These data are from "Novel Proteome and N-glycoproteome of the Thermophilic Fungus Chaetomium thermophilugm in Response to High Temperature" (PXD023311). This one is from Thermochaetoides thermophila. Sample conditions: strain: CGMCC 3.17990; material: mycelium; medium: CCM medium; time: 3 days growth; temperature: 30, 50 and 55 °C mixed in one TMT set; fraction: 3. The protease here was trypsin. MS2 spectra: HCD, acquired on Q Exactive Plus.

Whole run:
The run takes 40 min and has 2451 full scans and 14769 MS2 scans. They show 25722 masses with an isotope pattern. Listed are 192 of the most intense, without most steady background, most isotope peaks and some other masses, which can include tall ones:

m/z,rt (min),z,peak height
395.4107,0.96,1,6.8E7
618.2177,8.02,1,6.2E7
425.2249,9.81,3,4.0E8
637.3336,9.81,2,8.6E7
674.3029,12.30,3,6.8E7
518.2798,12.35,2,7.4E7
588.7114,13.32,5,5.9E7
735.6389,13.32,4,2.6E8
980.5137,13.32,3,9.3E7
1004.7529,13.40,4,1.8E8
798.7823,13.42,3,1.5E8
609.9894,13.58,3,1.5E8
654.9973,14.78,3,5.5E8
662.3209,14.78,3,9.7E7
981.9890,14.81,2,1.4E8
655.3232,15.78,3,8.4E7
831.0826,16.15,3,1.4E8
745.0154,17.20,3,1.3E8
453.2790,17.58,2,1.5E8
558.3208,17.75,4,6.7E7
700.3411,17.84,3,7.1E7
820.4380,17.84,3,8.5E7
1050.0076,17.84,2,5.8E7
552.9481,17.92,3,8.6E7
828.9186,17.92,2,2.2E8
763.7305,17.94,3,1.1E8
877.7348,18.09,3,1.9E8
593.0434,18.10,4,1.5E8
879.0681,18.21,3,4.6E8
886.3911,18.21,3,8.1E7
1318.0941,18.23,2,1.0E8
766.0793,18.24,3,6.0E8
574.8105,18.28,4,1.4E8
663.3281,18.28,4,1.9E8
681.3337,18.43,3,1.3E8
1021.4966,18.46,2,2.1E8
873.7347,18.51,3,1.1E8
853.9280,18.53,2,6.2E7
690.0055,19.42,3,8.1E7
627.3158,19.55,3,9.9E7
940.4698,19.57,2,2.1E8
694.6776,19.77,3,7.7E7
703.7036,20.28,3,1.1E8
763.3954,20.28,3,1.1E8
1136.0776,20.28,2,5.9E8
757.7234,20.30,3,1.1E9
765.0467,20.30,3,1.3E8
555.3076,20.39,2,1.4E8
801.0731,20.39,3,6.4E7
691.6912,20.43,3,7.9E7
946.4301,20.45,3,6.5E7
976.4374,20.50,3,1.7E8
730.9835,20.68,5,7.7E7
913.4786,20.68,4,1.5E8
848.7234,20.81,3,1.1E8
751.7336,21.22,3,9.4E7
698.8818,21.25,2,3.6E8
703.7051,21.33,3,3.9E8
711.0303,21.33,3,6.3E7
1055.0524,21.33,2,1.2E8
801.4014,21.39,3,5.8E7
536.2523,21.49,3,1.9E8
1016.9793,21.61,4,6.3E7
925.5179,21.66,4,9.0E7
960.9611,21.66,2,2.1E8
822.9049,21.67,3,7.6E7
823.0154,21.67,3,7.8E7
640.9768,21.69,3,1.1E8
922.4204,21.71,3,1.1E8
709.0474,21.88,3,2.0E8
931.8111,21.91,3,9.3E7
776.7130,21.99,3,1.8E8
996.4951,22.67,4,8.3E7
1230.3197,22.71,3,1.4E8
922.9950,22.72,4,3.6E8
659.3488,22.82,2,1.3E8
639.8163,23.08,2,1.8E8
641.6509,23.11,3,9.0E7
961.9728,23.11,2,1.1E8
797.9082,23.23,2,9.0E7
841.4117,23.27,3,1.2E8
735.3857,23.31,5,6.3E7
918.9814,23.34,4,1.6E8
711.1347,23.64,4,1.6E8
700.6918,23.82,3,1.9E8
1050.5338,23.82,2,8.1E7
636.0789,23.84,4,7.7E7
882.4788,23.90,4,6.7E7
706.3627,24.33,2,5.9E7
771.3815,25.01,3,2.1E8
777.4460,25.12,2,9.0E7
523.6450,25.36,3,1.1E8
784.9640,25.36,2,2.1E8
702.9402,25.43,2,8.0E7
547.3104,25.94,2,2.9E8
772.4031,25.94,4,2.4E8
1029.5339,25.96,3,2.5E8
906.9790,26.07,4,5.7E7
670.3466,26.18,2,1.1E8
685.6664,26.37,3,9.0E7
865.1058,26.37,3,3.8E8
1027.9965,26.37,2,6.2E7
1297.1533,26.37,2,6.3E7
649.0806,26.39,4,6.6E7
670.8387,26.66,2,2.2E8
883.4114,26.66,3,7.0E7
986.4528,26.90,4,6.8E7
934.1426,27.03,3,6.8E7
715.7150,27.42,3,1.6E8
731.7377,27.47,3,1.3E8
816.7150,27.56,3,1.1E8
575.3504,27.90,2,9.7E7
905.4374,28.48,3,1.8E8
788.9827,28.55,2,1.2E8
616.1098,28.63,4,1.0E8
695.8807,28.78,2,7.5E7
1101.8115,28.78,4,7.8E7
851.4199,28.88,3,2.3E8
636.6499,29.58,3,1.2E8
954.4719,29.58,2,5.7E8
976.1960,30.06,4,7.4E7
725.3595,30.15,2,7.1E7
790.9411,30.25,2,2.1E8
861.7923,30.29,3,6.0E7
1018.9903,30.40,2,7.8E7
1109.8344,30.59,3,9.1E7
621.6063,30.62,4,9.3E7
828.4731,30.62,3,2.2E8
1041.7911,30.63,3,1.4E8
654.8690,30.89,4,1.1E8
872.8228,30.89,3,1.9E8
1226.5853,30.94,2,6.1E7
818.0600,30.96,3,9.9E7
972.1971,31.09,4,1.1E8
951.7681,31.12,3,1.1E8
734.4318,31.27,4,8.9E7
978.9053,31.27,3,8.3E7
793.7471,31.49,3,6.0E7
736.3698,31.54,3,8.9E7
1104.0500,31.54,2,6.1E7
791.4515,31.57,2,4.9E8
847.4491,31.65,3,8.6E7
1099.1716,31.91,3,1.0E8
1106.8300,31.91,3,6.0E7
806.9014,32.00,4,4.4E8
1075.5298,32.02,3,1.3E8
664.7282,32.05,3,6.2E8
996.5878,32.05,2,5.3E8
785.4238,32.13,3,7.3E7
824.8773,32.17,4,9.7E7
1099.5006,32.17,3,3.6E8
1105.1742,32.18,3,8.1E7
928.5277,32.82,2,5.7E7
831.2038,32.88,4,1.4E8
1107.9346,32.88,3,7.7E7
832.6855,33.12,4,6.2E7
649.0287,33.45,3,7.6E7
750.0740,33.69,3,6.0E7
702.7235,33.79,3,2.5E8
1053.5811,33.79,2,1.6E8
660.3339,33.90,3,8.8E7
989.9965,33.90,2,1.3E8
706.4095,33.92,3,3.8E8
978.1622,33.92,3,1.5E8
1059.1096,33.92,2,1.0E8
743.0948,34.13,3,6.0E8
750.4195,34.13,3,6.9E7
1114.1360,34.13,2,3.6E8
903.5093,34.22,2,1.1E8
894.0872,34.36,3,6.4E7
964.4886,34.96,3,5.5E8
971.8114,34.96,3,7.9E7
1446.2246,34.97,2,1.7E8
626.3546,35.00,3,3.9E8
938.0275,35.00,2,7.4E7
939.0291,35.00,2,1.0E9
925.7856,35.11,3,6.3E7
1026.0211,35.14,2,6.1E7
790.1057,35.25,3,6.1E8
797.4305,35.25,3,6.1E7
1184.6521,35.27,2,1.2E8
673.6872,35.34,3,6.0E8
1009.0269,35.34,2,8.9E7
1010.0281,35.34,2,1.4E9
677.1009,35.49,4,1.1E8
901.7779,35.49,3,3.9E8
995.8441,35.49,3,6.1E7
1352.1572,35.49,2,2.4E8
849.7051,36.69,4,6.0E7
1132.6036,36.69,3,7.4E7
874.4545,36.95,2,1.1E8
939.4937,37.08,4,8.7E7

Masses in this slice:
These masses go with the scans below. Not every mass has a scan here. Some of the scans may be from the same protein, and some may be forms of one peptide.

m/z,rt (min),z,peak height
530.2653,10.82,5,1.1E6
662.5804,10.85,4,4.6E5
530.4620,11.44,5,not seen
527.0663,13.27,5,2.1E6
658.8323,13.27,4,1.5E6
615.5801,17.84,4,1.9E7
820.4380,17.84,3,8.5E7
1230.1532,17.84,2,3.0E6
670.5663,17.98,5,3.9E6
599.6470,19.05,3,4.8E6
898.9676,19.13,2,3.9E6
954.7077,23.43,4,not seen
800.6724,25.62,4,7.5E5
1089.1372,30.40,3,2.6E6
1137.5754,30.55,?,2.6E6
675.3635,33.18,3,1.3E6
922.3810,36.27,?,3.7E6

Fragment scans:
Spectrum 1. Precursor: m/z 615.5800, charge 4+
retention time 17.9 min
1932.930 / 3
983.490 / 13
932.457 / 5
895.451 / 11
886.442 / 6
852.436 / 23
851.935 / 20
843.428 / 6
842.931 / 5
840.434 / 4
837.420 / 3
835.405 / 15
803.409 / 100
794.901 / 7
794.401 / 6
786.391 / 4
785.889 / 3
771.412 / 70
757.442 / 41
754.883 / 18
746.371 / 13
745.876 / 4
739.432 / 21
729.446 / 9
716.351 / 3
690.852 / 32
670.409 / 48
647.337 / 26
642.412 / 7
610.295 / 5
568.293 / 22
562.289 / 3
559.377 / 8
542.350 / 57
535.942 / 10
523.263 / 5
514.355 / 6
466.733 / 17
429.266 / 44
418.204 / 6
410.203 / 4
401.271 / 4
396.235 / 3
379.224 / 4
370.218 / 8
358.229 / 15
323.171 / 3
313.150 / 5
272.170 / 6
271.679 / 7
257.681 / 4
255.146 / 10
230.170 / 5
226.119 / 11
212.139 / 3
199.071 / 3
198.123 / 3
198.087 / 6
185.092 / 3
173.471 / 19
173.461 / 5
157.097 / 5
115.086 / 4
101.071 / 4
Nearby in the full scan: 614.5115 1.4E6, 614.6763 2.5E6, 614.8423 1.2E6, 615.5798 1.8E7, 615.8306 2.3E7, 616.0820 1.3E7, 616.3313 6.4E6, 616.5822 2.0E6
Peak identities:
272.17  y2
771.41  y8
886.44  y9
983.49  y10
647.34  y13++
690.85  y14++
754.88  y15++
803.41  y16++
535.94  y16+++
851.94  y17++
568.29  y17+++
895.45  y18++
358.23  b1
429.27  b2
542.35  b3
670.41  b4
757.44  b5
255.15  y2-NH3
745.88  y15-H2O++
746.37  y15-NH3++
794.40  y16-H2O++
794.90  y16-NH3++
842.93  y17-H2O++
843.43  y17-NH3++
739.43  b5-H2O
401.27  a2
514.36  a3
642.41  a4
729.45  a5
157.10  internal SP-CO
185.09  internal SP
198.12  internal PQ-CO
226.12  internal PQ
313.15  internal QSP
323.17  internal PPQ
410.20  internal QSPP
523.26  internal PGRPN[Deamidated]
101.07  imm Q
230.17  cleaved tag
852.44  y17++ M+1
Assignment: [TMT6plex]-QALQSPPQSPGRPN[Deamidated]GSGLANPR (confidence 0.99)

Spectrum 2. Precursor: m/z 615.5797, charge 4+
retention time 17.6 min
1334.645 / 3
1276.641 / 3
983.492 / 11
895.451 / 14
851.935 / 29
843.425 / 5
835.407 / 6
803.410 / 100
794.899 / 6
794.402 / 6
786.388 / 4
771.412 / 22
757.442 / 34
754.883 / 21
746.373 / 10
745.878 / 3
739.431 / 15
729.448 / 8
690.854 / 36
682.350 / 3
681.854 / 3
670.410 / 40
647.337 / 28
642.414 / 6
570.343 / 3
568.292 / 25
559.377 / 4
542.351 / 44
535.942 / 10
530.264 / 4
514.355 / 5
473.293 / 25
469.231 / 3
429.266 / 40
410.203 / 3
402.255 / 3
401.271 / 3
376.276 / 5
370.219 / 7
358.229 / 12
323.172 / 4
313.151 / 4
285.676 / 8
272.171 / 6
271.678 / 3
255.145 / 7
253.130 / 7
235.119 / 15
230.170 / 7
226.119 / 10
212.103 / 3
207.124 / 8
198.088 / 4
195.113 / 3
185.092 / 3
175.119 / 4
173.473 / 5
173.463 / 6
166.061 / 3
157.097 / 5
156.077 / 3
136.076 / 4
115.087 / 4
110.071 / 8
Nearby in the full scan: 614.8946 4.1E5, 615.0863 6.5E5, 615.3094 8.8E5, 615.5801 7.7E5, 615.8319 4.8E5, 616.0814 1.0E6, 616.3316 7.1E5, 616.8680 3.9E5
Same precursor as scan 1 and at about the same time. The peaks in common include that scan's y13++, y14++, y15++, y16++, y16+++, y17++, y17+++ and y18++.
Peak identities:
175.12  y1
272.17  y2
570.34  y5
771.41  y8
983.49  y10
647.34  y13++
690.85  y14++
754.88  y15++
803.41  y16++
535.94  y16+++
851.94  y17++
568.29  y17+++
895.45  y18++
358.23  b1
429.27  b2
542.35  b3
670.41  b4
757.44  b5
255.15  y2-NH3
1276.64  y13-NH3
681.85  y14-H2O++
745.88  y15-H2O++
746.37  y15-NH3++
794.40  y16-H2O++
794.90  y16-NH3++
843.43  y17-NH3++
739.43  b5-H2O
401.27  a2
514.36  a3
642.41  a4
729.45  a5
157.10  internal SP-CO
185.09  internal SP
195.11  internal PP
212.10  internal NP
226.12  internal PQ
313.15  internal QSP
323.17  internal PPQ
410.20  internal QSPP
230.17  cleaved tag
682.35  y14-H2O++ M+1
Assignment: [TMT6plex]-QALQSPPQSPGRPN[Deamidated]GSGLANPR (confidence 0.95)

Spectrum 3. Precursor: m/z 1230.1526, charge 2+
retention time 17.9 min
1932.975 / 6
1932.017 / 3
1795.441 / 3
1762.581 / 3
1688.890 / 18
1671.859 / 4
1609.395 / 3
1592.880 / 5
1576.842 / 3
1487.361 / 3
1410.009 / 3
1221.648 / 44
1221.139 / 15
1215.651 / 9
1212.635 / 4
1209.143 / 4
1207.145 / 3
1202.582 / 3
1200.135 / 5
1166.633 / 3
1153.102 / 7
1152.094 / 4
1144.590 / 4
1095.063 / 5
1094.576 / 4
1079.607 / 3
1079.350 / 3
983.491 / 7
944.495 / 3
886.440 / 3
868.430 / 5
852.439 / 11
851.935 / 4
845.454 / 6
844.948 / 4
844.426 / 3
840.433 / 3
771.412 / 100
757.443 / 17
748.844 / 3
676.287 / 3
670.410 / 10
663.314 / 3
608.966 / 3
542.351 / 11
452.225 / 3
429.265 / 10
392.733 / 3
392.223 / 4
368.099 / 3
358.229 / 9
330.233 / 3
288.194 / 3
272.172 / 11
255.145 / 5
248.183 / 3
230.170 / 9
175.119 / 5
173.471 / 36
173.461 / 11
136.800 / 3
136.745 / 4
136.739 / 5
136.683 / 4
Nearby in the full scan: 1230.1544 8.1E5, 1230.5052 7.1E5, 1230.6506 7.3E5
Same neutral mass as scan 1, at another charge and at about the same time. Shared peaks include scan 1's b3, b4, b5, y2, y8, y9, y10 and y17++.
Peak identities:
175.12  y1
272.17  y2
771.41  y8
886.44  y9
983.49  y10
851.94  y17++
358.23  b1
429.27  b2
542.35  b3
670.41  b4
757.44  b5
1079.61  b8
1166.63  b9
1688.89  b14
844.95  b14++
1094.58  b20++
255.15  y2-NH3
868.43  y9-H2O
1671.86  b14-NH3
330.23  a1
1221.14  prec-H2O++
1221.65  prec-NH3++
230.17  cleaved tag
845.45  b14++ M+1
Assignment: [TMT6plex]-QALQSPPQSPGRPN[Deamidated]GSGLANPR (confidence 0.99)

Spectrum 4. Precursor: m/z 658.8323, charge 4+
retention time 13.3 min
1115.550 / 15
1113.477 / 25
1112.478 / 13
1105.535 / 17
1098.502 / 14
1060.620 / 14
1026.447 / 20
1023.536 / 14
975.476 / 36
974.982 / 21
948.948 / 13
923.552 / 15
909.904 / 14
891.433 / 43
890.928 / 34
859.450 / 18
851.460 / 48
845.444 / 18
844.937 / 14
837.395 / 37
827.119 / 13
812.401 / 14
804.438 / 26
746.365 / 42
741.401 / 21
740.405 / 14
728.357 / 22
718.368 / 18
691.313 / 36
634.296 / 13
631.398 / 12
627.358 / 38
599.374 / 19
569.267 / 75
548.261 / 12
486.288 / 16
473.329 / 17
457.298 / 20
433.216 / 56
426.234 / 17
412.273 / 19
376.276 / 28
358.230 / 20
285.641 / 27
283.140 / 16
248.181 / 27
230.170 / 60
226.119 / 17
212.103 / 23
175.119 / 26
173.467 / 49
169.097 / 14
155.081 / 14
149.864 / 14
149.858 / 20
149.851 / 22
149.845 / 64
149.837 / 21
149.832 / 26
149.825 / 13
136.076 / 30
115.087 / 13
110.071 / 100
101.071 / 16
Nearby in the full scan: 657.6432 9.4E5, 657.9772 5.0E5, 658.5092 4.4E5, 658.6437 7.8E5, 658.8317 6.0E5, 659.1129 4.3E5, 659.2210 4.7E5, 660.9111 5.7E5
Peak identities:
175.12  y1
433.22  y4
285.64  y5++
812.40  y7
890.93  y17++
358.23  b1
486.29  b2
599.37  b3
851.46  b5
426.23  b5++
844.94  b14++
974.98  b16++
226.12  internal PGA
101.07  imm Q
110.07  imm H
230.17  cleaved tag
845.44  b14++ M+1
891.43  y17++ M+1
975.48  b16++ M+1
Assignment: [TMT6plex]-QQLHDPNSRPGASAMEIHGNSR at M+1 (confidence 0.90)

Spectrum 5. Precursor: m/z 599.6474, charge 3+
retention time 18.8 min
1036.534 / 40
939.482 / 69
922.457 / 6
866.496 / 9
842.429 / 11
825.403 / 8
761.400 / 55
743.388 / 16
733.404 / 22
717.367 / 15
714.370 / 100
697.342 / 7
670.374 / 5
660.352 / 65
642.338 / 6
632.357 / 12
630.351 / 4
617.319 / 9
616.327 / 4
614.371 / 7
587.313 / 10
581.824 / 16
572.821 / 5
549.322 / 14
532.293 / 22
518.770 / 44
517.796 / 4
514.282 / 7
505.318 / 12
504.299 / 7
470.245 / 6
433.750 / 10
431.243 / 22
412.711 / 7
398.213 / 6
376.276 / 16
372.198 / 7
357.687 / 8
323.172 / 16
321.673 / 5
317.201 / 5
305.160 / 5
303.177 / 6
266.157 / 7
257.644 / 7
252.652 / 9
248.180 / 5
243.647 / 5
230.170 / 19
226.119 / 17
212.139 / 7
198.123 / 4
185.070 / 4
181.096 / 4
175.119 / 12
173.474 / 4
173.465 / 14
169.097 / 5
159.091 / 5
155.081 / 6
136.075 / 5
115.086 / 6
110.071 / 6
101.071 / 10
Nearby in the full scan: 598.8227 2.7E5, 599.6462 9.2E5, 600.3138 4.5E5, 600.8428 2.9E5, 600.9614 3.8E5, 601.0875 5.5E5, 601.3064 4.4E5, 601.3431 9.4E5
Peak identities:
175.12  y1
303.18  y2
617.32  y4
714.37  y5
357.69  y5++
842.43  y6
939.48  y7
470.25  y7++
1036.53  y8
518.77  y8++
317.20  b1
431.24  b2
532.29  b3
660.35  b4
761.40  b5
697.34  y5-NH3
825.40  y6-NH3
922.46  y7-NH3
514.28  b3-H2O
642.34  b4-H2O
743.39  b5-H2O
504.30  a3
632.36  a4
733.40  a5
198.12  internal PQ-CO
226.12  internal PQ
323.17  internal PPQ
101.07  imm Q
159.09  imm W
230.17  cleaved tag
Assignment: [TMT6plex]-SNTQTPPQPWQQR (confidence 0.99)

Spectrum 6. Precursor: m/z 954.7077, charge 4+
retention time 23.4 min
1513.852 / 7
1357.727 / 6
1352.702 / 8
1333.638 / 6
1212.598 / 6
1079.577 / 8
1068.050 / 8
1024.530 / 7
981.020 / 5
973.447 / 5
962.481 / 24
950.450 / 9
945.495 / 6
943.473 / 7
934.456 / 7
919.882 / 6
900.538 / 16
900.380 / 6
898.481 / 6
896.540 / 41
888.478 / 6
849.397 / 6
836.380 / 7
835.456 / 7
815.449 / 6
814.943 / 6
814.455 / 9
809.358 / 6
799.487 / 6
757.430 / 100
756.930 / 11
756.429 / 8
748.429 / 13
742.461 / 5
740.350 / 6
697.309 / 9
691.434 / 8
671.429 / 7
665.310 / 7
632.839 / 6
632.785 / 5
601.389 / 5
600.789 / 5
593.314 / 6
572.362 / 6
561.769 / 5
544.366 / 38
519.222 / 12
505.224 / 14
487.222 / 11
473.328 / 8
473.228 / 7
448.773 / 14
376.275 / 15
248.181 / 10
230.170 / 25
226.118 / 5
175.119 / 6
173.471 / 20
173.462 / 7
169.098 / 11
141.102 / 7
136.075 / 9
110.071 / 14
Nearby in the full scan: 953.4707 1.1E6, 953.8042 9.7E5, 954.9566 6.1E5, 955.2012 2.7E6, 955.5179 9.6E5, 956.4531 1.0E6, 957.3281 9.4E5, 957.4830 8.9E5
Peak identities:
376.28  y1
814.46  y5
756.43  y10++
593.31  b3
740.35  b4
900.38  b5
519.22  b6++
632.79  b8++
697.31  b9++
836.38  b5-CH4SO
973.45  b6-CH4SO
919.88  b13-NH3++
110.07  imm H
136.08  imm Y
230.17  cleaved tag
756.93  y10++ M+1
757.43  y10++ M+2
Assignment: [TMT6plex]-ESFM[Oxidation]C[Carbamidomethyl]HLNEC[Carbamidomethyl]QSSANFDPAGK[TMT6plex]N[Deamidated]STSYK[TMT6plex] at M+2 (confidence 0.50); or [TMT6plex]-ESFM[Oxidation]C[Carbamidomethyl]HLNEC[Carbamidomethyl]QSSANFDPAGK[TMT6plex]NSTSYK[TMT6plex] at M+3 (confidence 0.35)
Either deamidation, or the instrument picked a heavier isotope.

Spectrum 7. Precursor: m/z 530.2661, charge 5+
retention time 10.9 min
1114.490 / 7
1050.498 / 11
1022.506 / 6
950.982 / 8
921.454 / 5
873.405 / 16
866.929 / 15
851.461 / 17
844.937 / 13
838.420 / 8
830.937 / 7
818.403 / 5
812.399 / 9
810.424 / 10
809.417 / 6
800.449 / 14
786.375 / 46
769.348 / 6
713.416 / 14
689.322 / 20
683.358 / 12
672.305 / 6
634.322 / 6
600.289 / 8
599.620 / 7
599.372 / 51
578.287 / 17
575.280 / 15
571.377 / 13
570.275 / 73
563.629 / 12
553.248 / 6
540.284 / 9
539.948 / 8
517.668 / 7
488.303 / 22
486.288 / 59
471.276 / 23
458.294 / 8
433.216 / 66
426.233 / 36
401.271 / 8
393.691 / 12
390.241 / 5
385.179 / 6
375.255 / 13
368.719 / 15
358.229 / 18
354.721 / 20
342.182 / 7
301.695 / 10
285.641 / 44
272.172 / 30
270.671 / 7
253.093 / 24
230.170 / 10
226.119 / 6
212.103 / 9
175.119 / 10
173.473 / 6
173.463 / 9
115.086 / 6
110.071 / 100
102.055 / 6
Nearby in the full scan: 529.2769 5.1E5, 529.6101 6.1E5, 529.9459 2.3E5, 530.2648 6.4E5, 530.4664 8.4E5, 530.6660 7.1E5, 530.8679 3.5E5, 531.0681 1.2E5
Peak identities:
175.12  y1
433.22  y4
570.28  y5
285.64  y5++
683.36  y6
342.18  y6++
812.40  y7
599.62  y17+++
358.23  b1
486.29  b2
599.37  b3
368.72  b4++
851.46  b5
426.23  b5++
809.42  b13++
539.95  b13+++
844.94  b14++
563.63  b14+++
553.25  y5-NH3
458.29  a2
571.38  a3
212.10  internal PN
226.12  internal PGA
253.09  internal HD
102.06  imm E
110.07  imm H
230.17  cleaved tag
540.28  b13+++ M+1
Assignment: [TMT6plex]-QQLHDPNSRPGASAM[Oxidation]EIHGNSR (confidence 0.99)

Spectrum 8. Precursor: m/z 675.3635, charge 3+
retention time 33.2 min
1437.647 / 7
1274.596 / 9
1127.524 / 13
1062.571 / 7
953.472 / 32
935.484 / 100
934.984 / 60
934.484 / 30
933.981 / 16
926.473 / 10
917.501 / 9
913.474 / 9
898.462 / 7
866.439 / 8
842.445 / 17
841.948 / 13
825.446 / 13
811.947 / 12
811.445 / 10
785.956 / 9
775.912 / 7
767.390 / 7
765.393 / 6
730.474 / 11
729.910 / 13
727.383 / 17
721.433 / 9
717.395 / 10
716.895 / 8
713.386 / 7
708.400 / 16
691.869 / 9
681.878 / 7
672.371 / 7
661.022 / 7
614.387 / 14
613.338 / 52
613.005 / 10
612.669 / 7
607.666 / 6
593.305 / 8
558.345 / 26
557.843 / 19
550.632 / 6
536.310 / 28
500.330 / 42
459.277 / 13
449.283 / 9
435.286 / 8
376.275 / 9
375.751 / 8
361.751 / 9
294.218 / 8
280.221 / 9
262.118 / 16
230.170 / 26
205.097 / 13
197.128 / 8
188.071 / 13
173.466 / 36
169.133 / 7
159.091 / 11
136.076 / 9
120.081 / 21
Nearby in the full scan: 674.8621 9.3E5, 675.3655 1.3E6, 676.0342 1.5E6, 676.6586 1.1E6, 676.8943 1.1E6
Peak identities: none made
Assignment: no reliable match

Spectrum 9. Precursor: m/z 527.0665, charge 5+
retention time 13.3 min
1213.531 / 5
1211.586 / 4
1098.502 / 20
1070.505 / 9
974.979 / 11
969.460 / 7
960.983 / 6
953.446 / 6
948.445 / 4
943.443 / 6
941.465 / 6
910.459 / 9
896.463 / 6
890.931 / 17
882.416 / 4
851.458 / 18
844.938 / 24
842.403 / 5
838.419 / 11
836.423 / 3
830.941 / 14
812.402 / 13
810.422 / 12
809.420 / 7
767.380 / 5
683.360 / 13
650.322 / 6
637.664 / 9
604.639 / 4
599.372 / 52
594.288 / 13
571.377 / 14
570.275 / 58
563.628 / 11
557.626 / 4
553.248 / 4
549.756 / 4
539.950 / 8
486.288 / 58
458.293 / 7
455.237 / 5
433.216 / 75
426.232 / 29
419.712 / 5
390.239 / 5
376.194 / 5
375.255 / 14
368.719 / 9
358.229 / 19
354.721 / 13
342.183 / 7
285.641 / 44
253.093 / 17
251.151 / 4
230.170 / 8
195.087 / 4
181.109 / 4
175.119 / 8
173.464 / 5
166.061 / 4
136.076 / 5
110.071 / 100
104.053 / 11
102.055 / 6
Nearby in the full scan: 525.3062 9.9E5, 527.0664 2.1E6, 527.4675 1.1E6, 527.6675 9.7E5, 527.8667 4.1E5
Relative to scan 7, the neutral mass is about 16.00 Da lighter. Shared peaks include scan 7's b14+++, y1, y4, y5, y5++, y6, y6++ and y7. Shifted by that mass, divided by the ion's charge: scan 7's y17+++ to 594.29.
Peak identities:
175.12  y1
376.19  y3
433.22  y4
570.28  y5
285.64  y5++
683.36  y6
342.18  y6++
812.40  y7
943.44  y8
842.40  y16++
890.93  y17++
594.29  y17+++
948.45  y18++
358.23  b1
486.29  b2
599.37  b3
368.72  b4++
851.46  b5
426.23  b5++
809.42  b13++
539.95  b13+++
844.94  b14++
563.63  b14+++
910.46  b15++
974.98  b16++
650.32  b16+++
553.25  y5-NH3
882.42  y17-NH3++
836.42  b14-NH3++
458.29  a2
571.38  a3
195.09  internal HG
251.15  internal LH
253.09  internal HD
455.24  internal PNSR
102.06  imm E
104.05  imm M
110.07  imm H
230.17  cleaved tag
Assignment: [TMT6plex]-QQLHDPNSRPGASAMEIHGNSR (confidence 0.99)

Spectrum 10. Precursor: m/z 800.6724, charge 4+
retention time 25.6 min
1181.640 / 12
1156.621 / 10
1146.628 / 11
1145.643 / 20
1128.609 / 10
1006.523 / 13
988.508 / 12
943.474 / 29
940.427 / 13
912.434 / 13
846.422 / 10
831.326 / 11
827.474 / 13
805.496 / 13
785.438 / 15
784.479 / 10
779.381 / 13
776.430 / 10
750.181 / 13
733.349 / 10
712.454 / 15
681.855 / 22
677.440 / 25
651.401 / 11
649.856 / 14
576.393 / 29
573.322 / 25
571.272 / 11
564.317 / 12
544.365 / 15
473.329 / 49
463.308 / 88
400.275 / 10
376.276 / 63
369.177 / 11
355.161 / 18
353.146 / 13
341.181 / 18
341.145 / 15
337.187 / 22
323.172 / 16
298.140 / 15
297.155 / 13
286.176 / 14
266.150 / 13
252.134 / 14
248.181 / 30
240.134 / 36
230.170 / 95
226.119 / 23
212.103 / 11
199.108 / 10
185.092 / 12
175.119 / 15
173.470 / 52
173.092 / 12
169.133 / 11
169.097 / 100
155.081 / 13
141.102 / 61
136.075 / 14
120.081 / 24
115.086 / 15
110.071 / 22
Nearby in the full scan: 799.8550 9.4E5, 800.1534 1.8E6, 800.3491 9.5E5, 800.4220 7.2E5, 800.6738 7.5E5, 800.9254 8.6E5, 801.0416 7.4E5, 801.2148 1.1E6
Peak identities:
376.28  y1
463.31  y2
576.39  y3
677.44  y4
805.50  y6
1145.64  y10
573.32  y10++
571.27  b6
1006.52  b11
1128.61  y10-NH3
564.32  y10-H2O++
988.51  b11-H2O
212.10  internal PGG
226.12  internal APG
240.13  internal PAA
266.15  internal PAP
286.18  internal TLA
298.14  internal EPA
323.17  internal PAPG
337.19  internal PAPA
341.15  internal PGGE
341.18  internal PAAT
369.18  internal EPAA
230.17  cleaved tag
Assignment: TEPAATPAPAVPDGTLAGTPAPAPGGEGATISK[TMT6plex] (confidence 0.90)

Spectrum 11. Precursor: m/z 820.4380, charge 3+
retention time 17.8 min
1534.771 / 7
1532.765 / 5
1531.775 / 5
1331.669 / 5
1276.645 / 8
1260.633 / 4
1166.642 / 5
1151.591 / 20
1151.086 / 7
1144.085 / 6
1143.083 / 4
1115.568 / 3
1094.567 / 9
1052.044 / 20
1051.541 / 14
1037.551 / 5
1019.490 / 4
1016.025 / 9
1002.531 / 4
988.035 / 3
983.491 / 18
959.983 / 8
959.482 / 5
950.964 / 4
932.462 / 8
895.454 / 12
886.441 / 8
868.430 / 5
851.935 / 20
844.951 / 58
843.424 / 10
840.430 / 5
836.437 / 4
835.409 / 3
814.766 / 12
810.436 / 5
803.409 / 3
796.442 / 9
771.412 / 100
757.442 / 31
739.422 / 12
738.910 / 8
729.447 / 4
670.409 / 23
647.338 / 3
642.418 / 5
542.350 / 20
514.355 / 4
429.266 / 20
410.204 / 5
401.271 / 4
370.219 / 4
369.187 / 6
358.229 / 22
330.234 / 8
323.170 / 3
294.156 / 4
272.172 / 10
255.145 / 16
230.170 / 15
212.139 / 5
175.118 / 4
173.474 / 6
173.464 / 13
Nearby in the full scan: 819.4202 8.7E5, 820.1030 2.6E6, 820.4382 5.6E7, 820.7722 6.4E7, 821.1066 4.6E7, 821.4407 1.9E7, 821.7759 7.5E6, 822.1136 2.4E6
The same neutral mass as scan 1, at another charge and at about the same time. The peaks in common include scan 1's y2, y8, y9, y10, y13++, y16++, y17++ and y18++.
Peak identities:
175.12  y1
272.17  y2
771.41  y8
886.44  y9
983.49  y10
647.34  y13++
803.41  y16++
851.94  y17++
895.45  y18++
959.48  y19++
1016.03  y20++
1051.54  y21++
358.23  b1
429.27  b2
542.35  b3
670.41  b4
757.44  b5
1166.64  b9
738.91  b12++
844.95  b14++
1037.55  b19++
1094.57  b20++
255.15  y2-NH3
369.19  y3-NH3
868.43  y9-H2O
1276.65  y13-NH3
843.42  y17-NH3++
950.96  y19-NH3++
836.44  b14-NH3++
330.23  a1
401.27  a2
514.36  a3
642.42  a4
729.45  a5
814.77  prec-NH3+++
323.17  internal PPQ
410.20  internal QSPP
230.17  cleaved tag
959.98  y19++ M+1
1052.04  y21++ M+1
Assignment: [TMT6plex]-QALQSPPQSPGRPN[Deamidated]GSGLANPR (confidence 0.99)

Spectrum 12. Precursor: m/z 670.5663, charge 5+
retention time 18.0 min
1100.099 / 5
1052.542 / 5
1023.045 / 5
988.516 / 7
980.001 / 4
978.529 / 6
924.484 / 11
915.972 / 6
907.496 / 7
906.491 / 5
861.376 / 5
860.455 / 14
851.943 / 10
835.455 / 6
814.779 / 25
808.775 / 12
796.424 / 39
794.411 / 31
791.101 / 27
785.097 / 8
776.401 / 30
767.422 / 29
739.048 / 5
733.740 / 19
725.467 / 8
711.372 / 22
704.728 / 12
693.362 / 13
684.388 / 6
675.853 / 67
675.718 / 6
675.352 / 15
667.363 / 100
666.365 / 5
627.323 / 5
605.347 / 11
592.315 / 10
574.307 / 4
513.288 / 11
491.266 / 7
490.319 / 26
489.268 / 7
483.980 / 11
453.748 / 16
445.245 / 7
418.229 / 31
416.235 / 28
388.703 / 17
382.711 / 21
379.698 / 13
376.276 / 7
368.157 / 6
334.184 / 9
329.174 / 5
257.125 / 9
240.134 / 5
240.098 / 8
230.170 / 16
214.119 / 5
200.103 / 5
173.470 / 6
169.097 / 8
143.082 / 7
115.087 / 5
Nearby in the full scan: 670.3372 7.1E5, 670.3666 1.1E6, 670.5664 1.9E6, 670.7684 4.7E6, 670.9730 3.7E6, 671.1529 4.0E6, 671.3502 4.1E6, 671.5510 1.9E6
Peak identities:
376.28  y1
725.47  y6++
483.98  y6+++
675.72  y11+++
704.73  y12+++
1100.10  y13++
733.74  y13+++
767.42  y14+++
791.10  y15+++
814.78  y16+++
491.27  b3
592.32  b4
693.36  b5
794.41  b6
907.50  b7
978.53  b8
574.31  b4-H2O
675.35  b5-H2O
776.40  b6-H2O
230.17  cleaved tag
Assignment: [TMT6plex]-SSSTTTIAATSSTTEEDK[TMT6plex]K[TMT6plex]EETK[TMT6plex] (confidence 0.99)

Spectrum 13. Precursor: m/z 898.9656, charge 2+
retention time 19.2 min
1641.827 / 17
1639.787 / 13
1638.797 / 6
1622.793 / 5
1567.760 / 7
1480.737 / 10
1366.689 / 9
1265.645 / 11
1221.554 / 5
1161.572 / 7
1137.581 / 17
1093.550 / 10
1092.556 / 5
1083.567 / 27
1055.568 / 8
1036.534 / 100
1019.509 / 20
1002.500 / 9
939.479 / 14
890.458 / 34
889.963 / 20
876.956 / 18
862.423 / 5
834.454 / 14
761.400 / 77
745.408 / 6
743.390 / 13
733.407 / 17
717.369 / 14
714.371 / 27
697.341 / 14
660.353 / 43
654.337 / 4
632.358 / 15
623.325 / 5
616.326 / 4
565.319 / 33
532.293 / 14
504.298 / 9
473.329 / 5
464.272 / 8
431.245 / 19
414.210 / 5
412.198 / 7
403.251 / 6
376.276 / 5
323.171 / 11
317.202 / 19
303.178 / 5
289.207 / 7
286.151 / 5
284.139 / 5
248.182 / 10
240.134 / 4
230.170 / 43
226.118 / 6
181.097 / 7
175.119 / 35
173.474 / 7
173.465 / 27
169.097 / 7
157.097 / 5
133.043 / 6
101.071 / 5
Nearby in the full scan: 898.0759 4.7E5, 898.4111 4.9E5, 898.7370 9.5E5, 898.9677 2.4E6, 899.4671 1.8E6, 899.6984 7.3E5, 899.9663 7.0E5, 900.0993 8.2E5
The same neutral mass as scan 5, in a different charge state and at about the same time. The peaks in common include that scan's b3, b4, b5, y1, y2, y5, y7 and y8.
Peak identities:
175.12  y1
303.18  y2
714.37  y5
939.48  y7
1036.53  y8
1137.58  y9
1265.65  y10
1480.74  y12
317.20  b1
431.25  b2
532.29  b3
660.35  b4
761.40  b5
1083.57  b8
1366.69  b10
286.15  y2-NH3
414.21  y3-NH3
697.34  y5-NH3
1019.51  y8-NH3
743.39  b5-H2O
289.21  a1
403.25  a2
504.30  a3
632.36  a4
733.41  a5
1055.57  a8
889.96  prec-H2O++
890.46  prec-NH3++
226.12  internal PQ
284.14  internal PW
323.17  internal PPQ
412.20  internal QPW
101.07  imm Q
230.17  cleaved tag
Assignment: [TMT6plex]-SNTQTPPQPWQQR (confidence 0.99)

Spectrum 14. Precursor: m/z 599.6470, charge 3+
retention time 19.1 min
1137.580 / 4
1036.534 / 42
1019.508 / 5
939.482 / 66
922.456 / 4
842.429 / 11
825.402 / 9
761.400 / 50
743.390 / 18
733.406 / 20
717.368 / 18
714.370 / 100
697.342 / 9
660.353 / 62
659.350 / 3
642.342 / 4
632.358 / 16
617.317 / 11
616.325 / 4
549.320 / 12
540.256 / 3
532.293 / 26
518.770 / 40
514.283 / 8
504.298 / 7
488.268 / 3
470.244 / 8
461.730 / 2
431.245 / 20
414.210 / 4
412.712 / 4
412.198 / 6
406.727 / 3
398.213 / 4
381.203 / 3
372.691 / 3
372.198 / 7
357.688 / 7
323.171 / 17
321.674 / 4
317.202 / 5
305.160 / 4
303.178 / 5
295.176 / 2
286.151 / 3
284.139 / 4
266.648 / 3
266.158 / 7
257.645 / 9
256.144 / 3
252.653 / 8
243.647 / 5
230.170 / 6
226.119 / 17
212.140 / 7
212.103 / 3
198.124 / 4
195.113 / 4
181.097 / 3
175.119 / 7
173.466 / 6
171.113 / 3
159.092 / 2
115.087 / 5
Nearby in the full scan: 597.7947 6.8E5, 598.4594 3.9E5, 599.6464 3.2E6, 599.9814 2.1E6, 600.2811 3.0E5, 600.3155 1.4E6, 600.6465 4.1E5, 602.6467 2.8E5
Same precursor as scan 5 and at about the same time. The peaks in common include scan 5's y4, y5, y5++, y6, y7, y7++, y8 and y8++.
Peak identities:
175.12  y1
303.18  y2
617.32  y4
714.37  y5
357.69  y5++
842.43  y6
939.48  y7
470.24  y7++
1036.53  y8
518.77  y8++
1137.58  y9
317.20  b1
431.25  b2
532.29  b3
660.35  b4
761.40  b5
286.15  y2-NH3
414.21  y3-NH3
697.34  y5-NH3
825.40  y6-NH3
922.46  y7-NH3
461.73  y7-NH3++
1019.51  y8-NH3
514.28  b3-H2O
642.34  b4-H2O
743.39  b5-H2O
504.30  a3
632.36  a4
733.41  a5
195.11  internal PP
198.12  internal PQ-CO
226.12  internal PQ
256.14  internal PW-CO
284.14  internal PW
323.17  internal PPQ
412.20  internal QPW
540.26  internal QPWQ
159.09  imm W
230.17  cleaved tag
Assignment: [TMT6plex]-SNTQTPPQPWQQR (confidence 0.99)

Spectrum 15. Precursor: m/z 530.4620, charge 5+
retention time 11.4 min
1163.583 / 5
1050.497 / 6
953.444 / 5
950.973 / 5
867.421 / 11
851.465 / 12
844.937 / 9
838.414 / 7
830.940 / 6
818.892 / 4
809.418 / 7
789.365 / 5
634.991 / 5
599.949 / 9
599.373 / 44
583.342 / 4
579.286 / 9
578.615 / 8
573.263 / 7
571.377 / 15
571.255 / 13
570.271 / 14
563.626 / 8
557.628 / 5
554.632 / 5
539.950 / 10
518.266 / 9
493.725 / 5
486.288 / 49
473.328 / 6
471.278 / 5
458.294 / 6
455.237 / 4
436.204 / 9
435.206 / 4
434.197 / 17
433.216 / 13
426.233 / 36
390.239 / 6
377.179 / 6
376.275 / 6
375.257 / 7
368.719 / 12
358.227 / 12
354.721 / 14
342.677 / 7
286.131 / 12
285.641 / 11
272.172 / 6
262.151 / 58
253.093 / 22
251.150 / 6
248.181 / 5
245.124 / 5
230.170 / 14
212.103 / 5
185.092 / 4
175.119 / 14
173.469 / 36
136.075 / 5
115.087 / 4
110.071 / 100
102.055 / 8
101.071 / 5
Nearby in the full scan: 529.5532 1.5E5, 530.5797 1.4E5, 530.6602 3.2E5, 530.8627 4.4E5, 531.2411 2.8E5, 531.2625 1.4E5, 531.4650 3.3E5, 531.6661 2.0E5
Relative to scan 7, the neutral mass is about 0.98 Da heavier. Recurring here: that scan's b4++, b5, b5++, b13++, b13+++, b14++, b14+++ and y1. Moved by the same mass, divided by the ion's charge: scan 7's y4 to 434.20, y5 to 571.26, y5++ to 286.13, y6++ to 342.68, y17+++ to 599.95.
Peak identities:
175.12  y1
262.15  y2
377.18  y3
434.20  y4
571.26  y5
286.13  y5++
342.68  y6++
599.95  y17+++
358.23  b1
486.29  b2
599.37  b3
368.72  b4++
851.47  b5
426.23  b5++
809.42  b13++
539.95  b13+++
844.94  b14++
563.63  b14+++
245.12  y2-NH3
458.29  a2
571.38  a3
212.10  internal PN
251.15  internal LH
253.09  internal HD
455.24  internal PNSR
101.07  imm Q
102.06  imm E
110.07  imm H
230.17  cleaved tag
Assignment: [TMT6plex]-QQLHDPNSRPGASAM[Oxidation]EIHGN[Deamidated]SR (confidence 0.98)

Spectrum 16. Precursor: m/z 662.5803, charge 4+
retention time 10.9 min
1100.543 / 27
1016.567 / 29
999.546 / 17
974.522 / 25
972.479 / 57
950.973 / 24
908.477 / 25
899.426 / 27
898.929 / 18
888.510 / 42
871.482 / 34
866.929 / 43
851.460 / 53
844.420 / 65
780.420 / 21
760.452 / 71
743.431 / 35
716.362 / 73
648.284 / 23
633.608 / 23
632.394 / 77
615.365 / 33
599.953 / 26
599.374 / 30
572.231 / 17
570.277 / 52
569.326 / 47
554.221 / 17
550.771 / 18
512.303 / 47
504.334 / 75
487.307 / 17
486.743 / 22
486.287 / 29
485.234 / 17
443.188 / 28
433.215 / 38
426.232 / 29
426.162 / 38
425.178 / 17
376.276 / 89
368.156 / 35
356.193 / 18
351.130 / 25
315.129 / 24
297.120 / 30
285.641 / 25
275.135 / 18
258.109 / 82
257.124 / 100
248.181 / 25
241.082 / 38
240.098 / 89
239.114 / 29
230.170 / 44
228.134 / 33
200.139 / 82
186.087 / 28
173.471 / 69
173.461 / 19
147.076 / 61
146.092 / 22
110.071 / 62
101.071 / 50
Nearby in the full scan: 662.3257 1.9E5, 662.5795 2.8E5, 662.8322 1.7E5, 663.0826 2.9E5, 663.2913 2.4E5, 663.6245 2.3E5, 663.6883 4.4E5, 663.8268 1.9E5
Same neutral mass as scan 7, in a different charge state and at about the same time. Shared peaks include that scan's b2, b3, b5, b5++, y4, y5 and y5++.
Peak identities:
433.22  y4
570.28  y5
285.64  y5++
898.93  y17++
486.29  b2
599.37  b3
851.46  b5
426.23  b5++
866.93  y17-CH4SO++
101.07  imm Q
110.07  imm H
230.17  cleaved tag
899.43  y17++ M+1
Assignment: [TMT6plex]-QQLHDPNSRPGASAM[Oxidation]EIHGNSR (confidence 0.60)

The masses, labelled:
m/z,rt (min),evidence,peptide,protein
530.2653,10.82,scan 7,[TMT6plex]-QQLHDPNSRPGASAM[Oxidation]EIHGNSR,non-specific serine/threonine protein kinase (G0S9A6)
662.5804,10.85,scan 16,[TMT6plex]-QQLHDPNSRPGASAM[Oxidation]EIHGNSR (uncertain),"non-specific serine/threonine protein kinase (G0S9A6), if the peptide is right"
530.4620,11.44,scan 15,[TMT6plex]-QQLHDPNSRPGASAM[Oxidation]EIHGN[Deamidated]SR,non-specific serine/threonine protein kinase (G0S9A6)
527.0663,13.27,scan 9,[TMT6plex]-QQLHDPNSRPGASAMEIHGNSR,non-specific serine/threonine protein kinase (G0S9A6)
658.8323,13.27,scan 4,[TMT6plex]-QQLHDPNSRPGASAMEIHGNSR at M+1,non-specific serine/threonine protein kinase (G0S9A6)
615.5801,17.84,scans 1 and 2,[TMT6plex]-QALQSPPQSPGRPN[Deamidated]GSGLANPR,non-specific serine/threonine protein kinase (G0S9A6)
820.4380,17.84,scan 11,[TMT6plex]-QALQSPPQSPGRPN[Deamidated]GSGLANPR,non-specific serine/threonine protein kinase (G0S9A6)
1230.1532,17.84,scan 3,[TMT6plex]-QALQSPPQSPGRPN[Deamidated]GSGLANPR,non-specific serine/threonine protein kinase (G0S9A6)
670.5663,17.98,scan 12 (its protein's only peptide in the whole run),[TMT6plex]-SSSTTTIAATSSTTEEDK[TMT6plex]K[TMT6plex]EETK[TMT6plex],Protein phosphatase 2C homolog 2 (G0SD91) (rests on one peptide)
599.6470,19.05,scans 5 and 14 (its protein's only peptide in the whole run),[TMT6plex]-SNTQTPPQPWQQR,Uncharacterized protein (G0S6D7) (rests on one peptide)
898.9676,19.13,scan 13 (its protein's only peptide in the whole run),[TMT6plex]-SNTQTPPQPWQQR,Uncharacterized protein (G0S6D7) (rests on one peptide)
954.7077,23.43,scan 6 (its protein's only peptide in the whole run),[TMT6plex]-ESFM[Oxidation]C[Carbamidomethyl]HLNEC[Carbamidomethyl]QSSANFDPAGK[TMT6plex]N[Deamidated]STSYK[TMT6plex] at M+2 (uncertain),Uncharacterized protein (G0SBX3) (rests on one peptide)
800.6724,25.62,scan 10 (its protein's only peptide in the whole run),TEPAATPAPAVPDGTLAGTPAPAPGGEGATISK[TMT6plex],"Probable aspartate--tRNA ligase, cytoplasmic (G0S1S7) (rests on one peptide)"
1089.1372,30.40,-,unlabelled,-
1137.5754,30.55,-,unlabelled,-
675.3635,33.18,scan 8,unlabelled,-
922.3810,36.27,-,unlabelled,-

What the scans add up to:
- Scans 1, 2, 3, 4, 7, 9, 11 and 15: 2 peptides of non-specific serine/threonine protein kinase (CTHT_0045140, G0S9A6, Chaetomium thermophilum). These scans cover residues 295-316 and 346-367 of its 444 residues. Scan 16 may belong here too.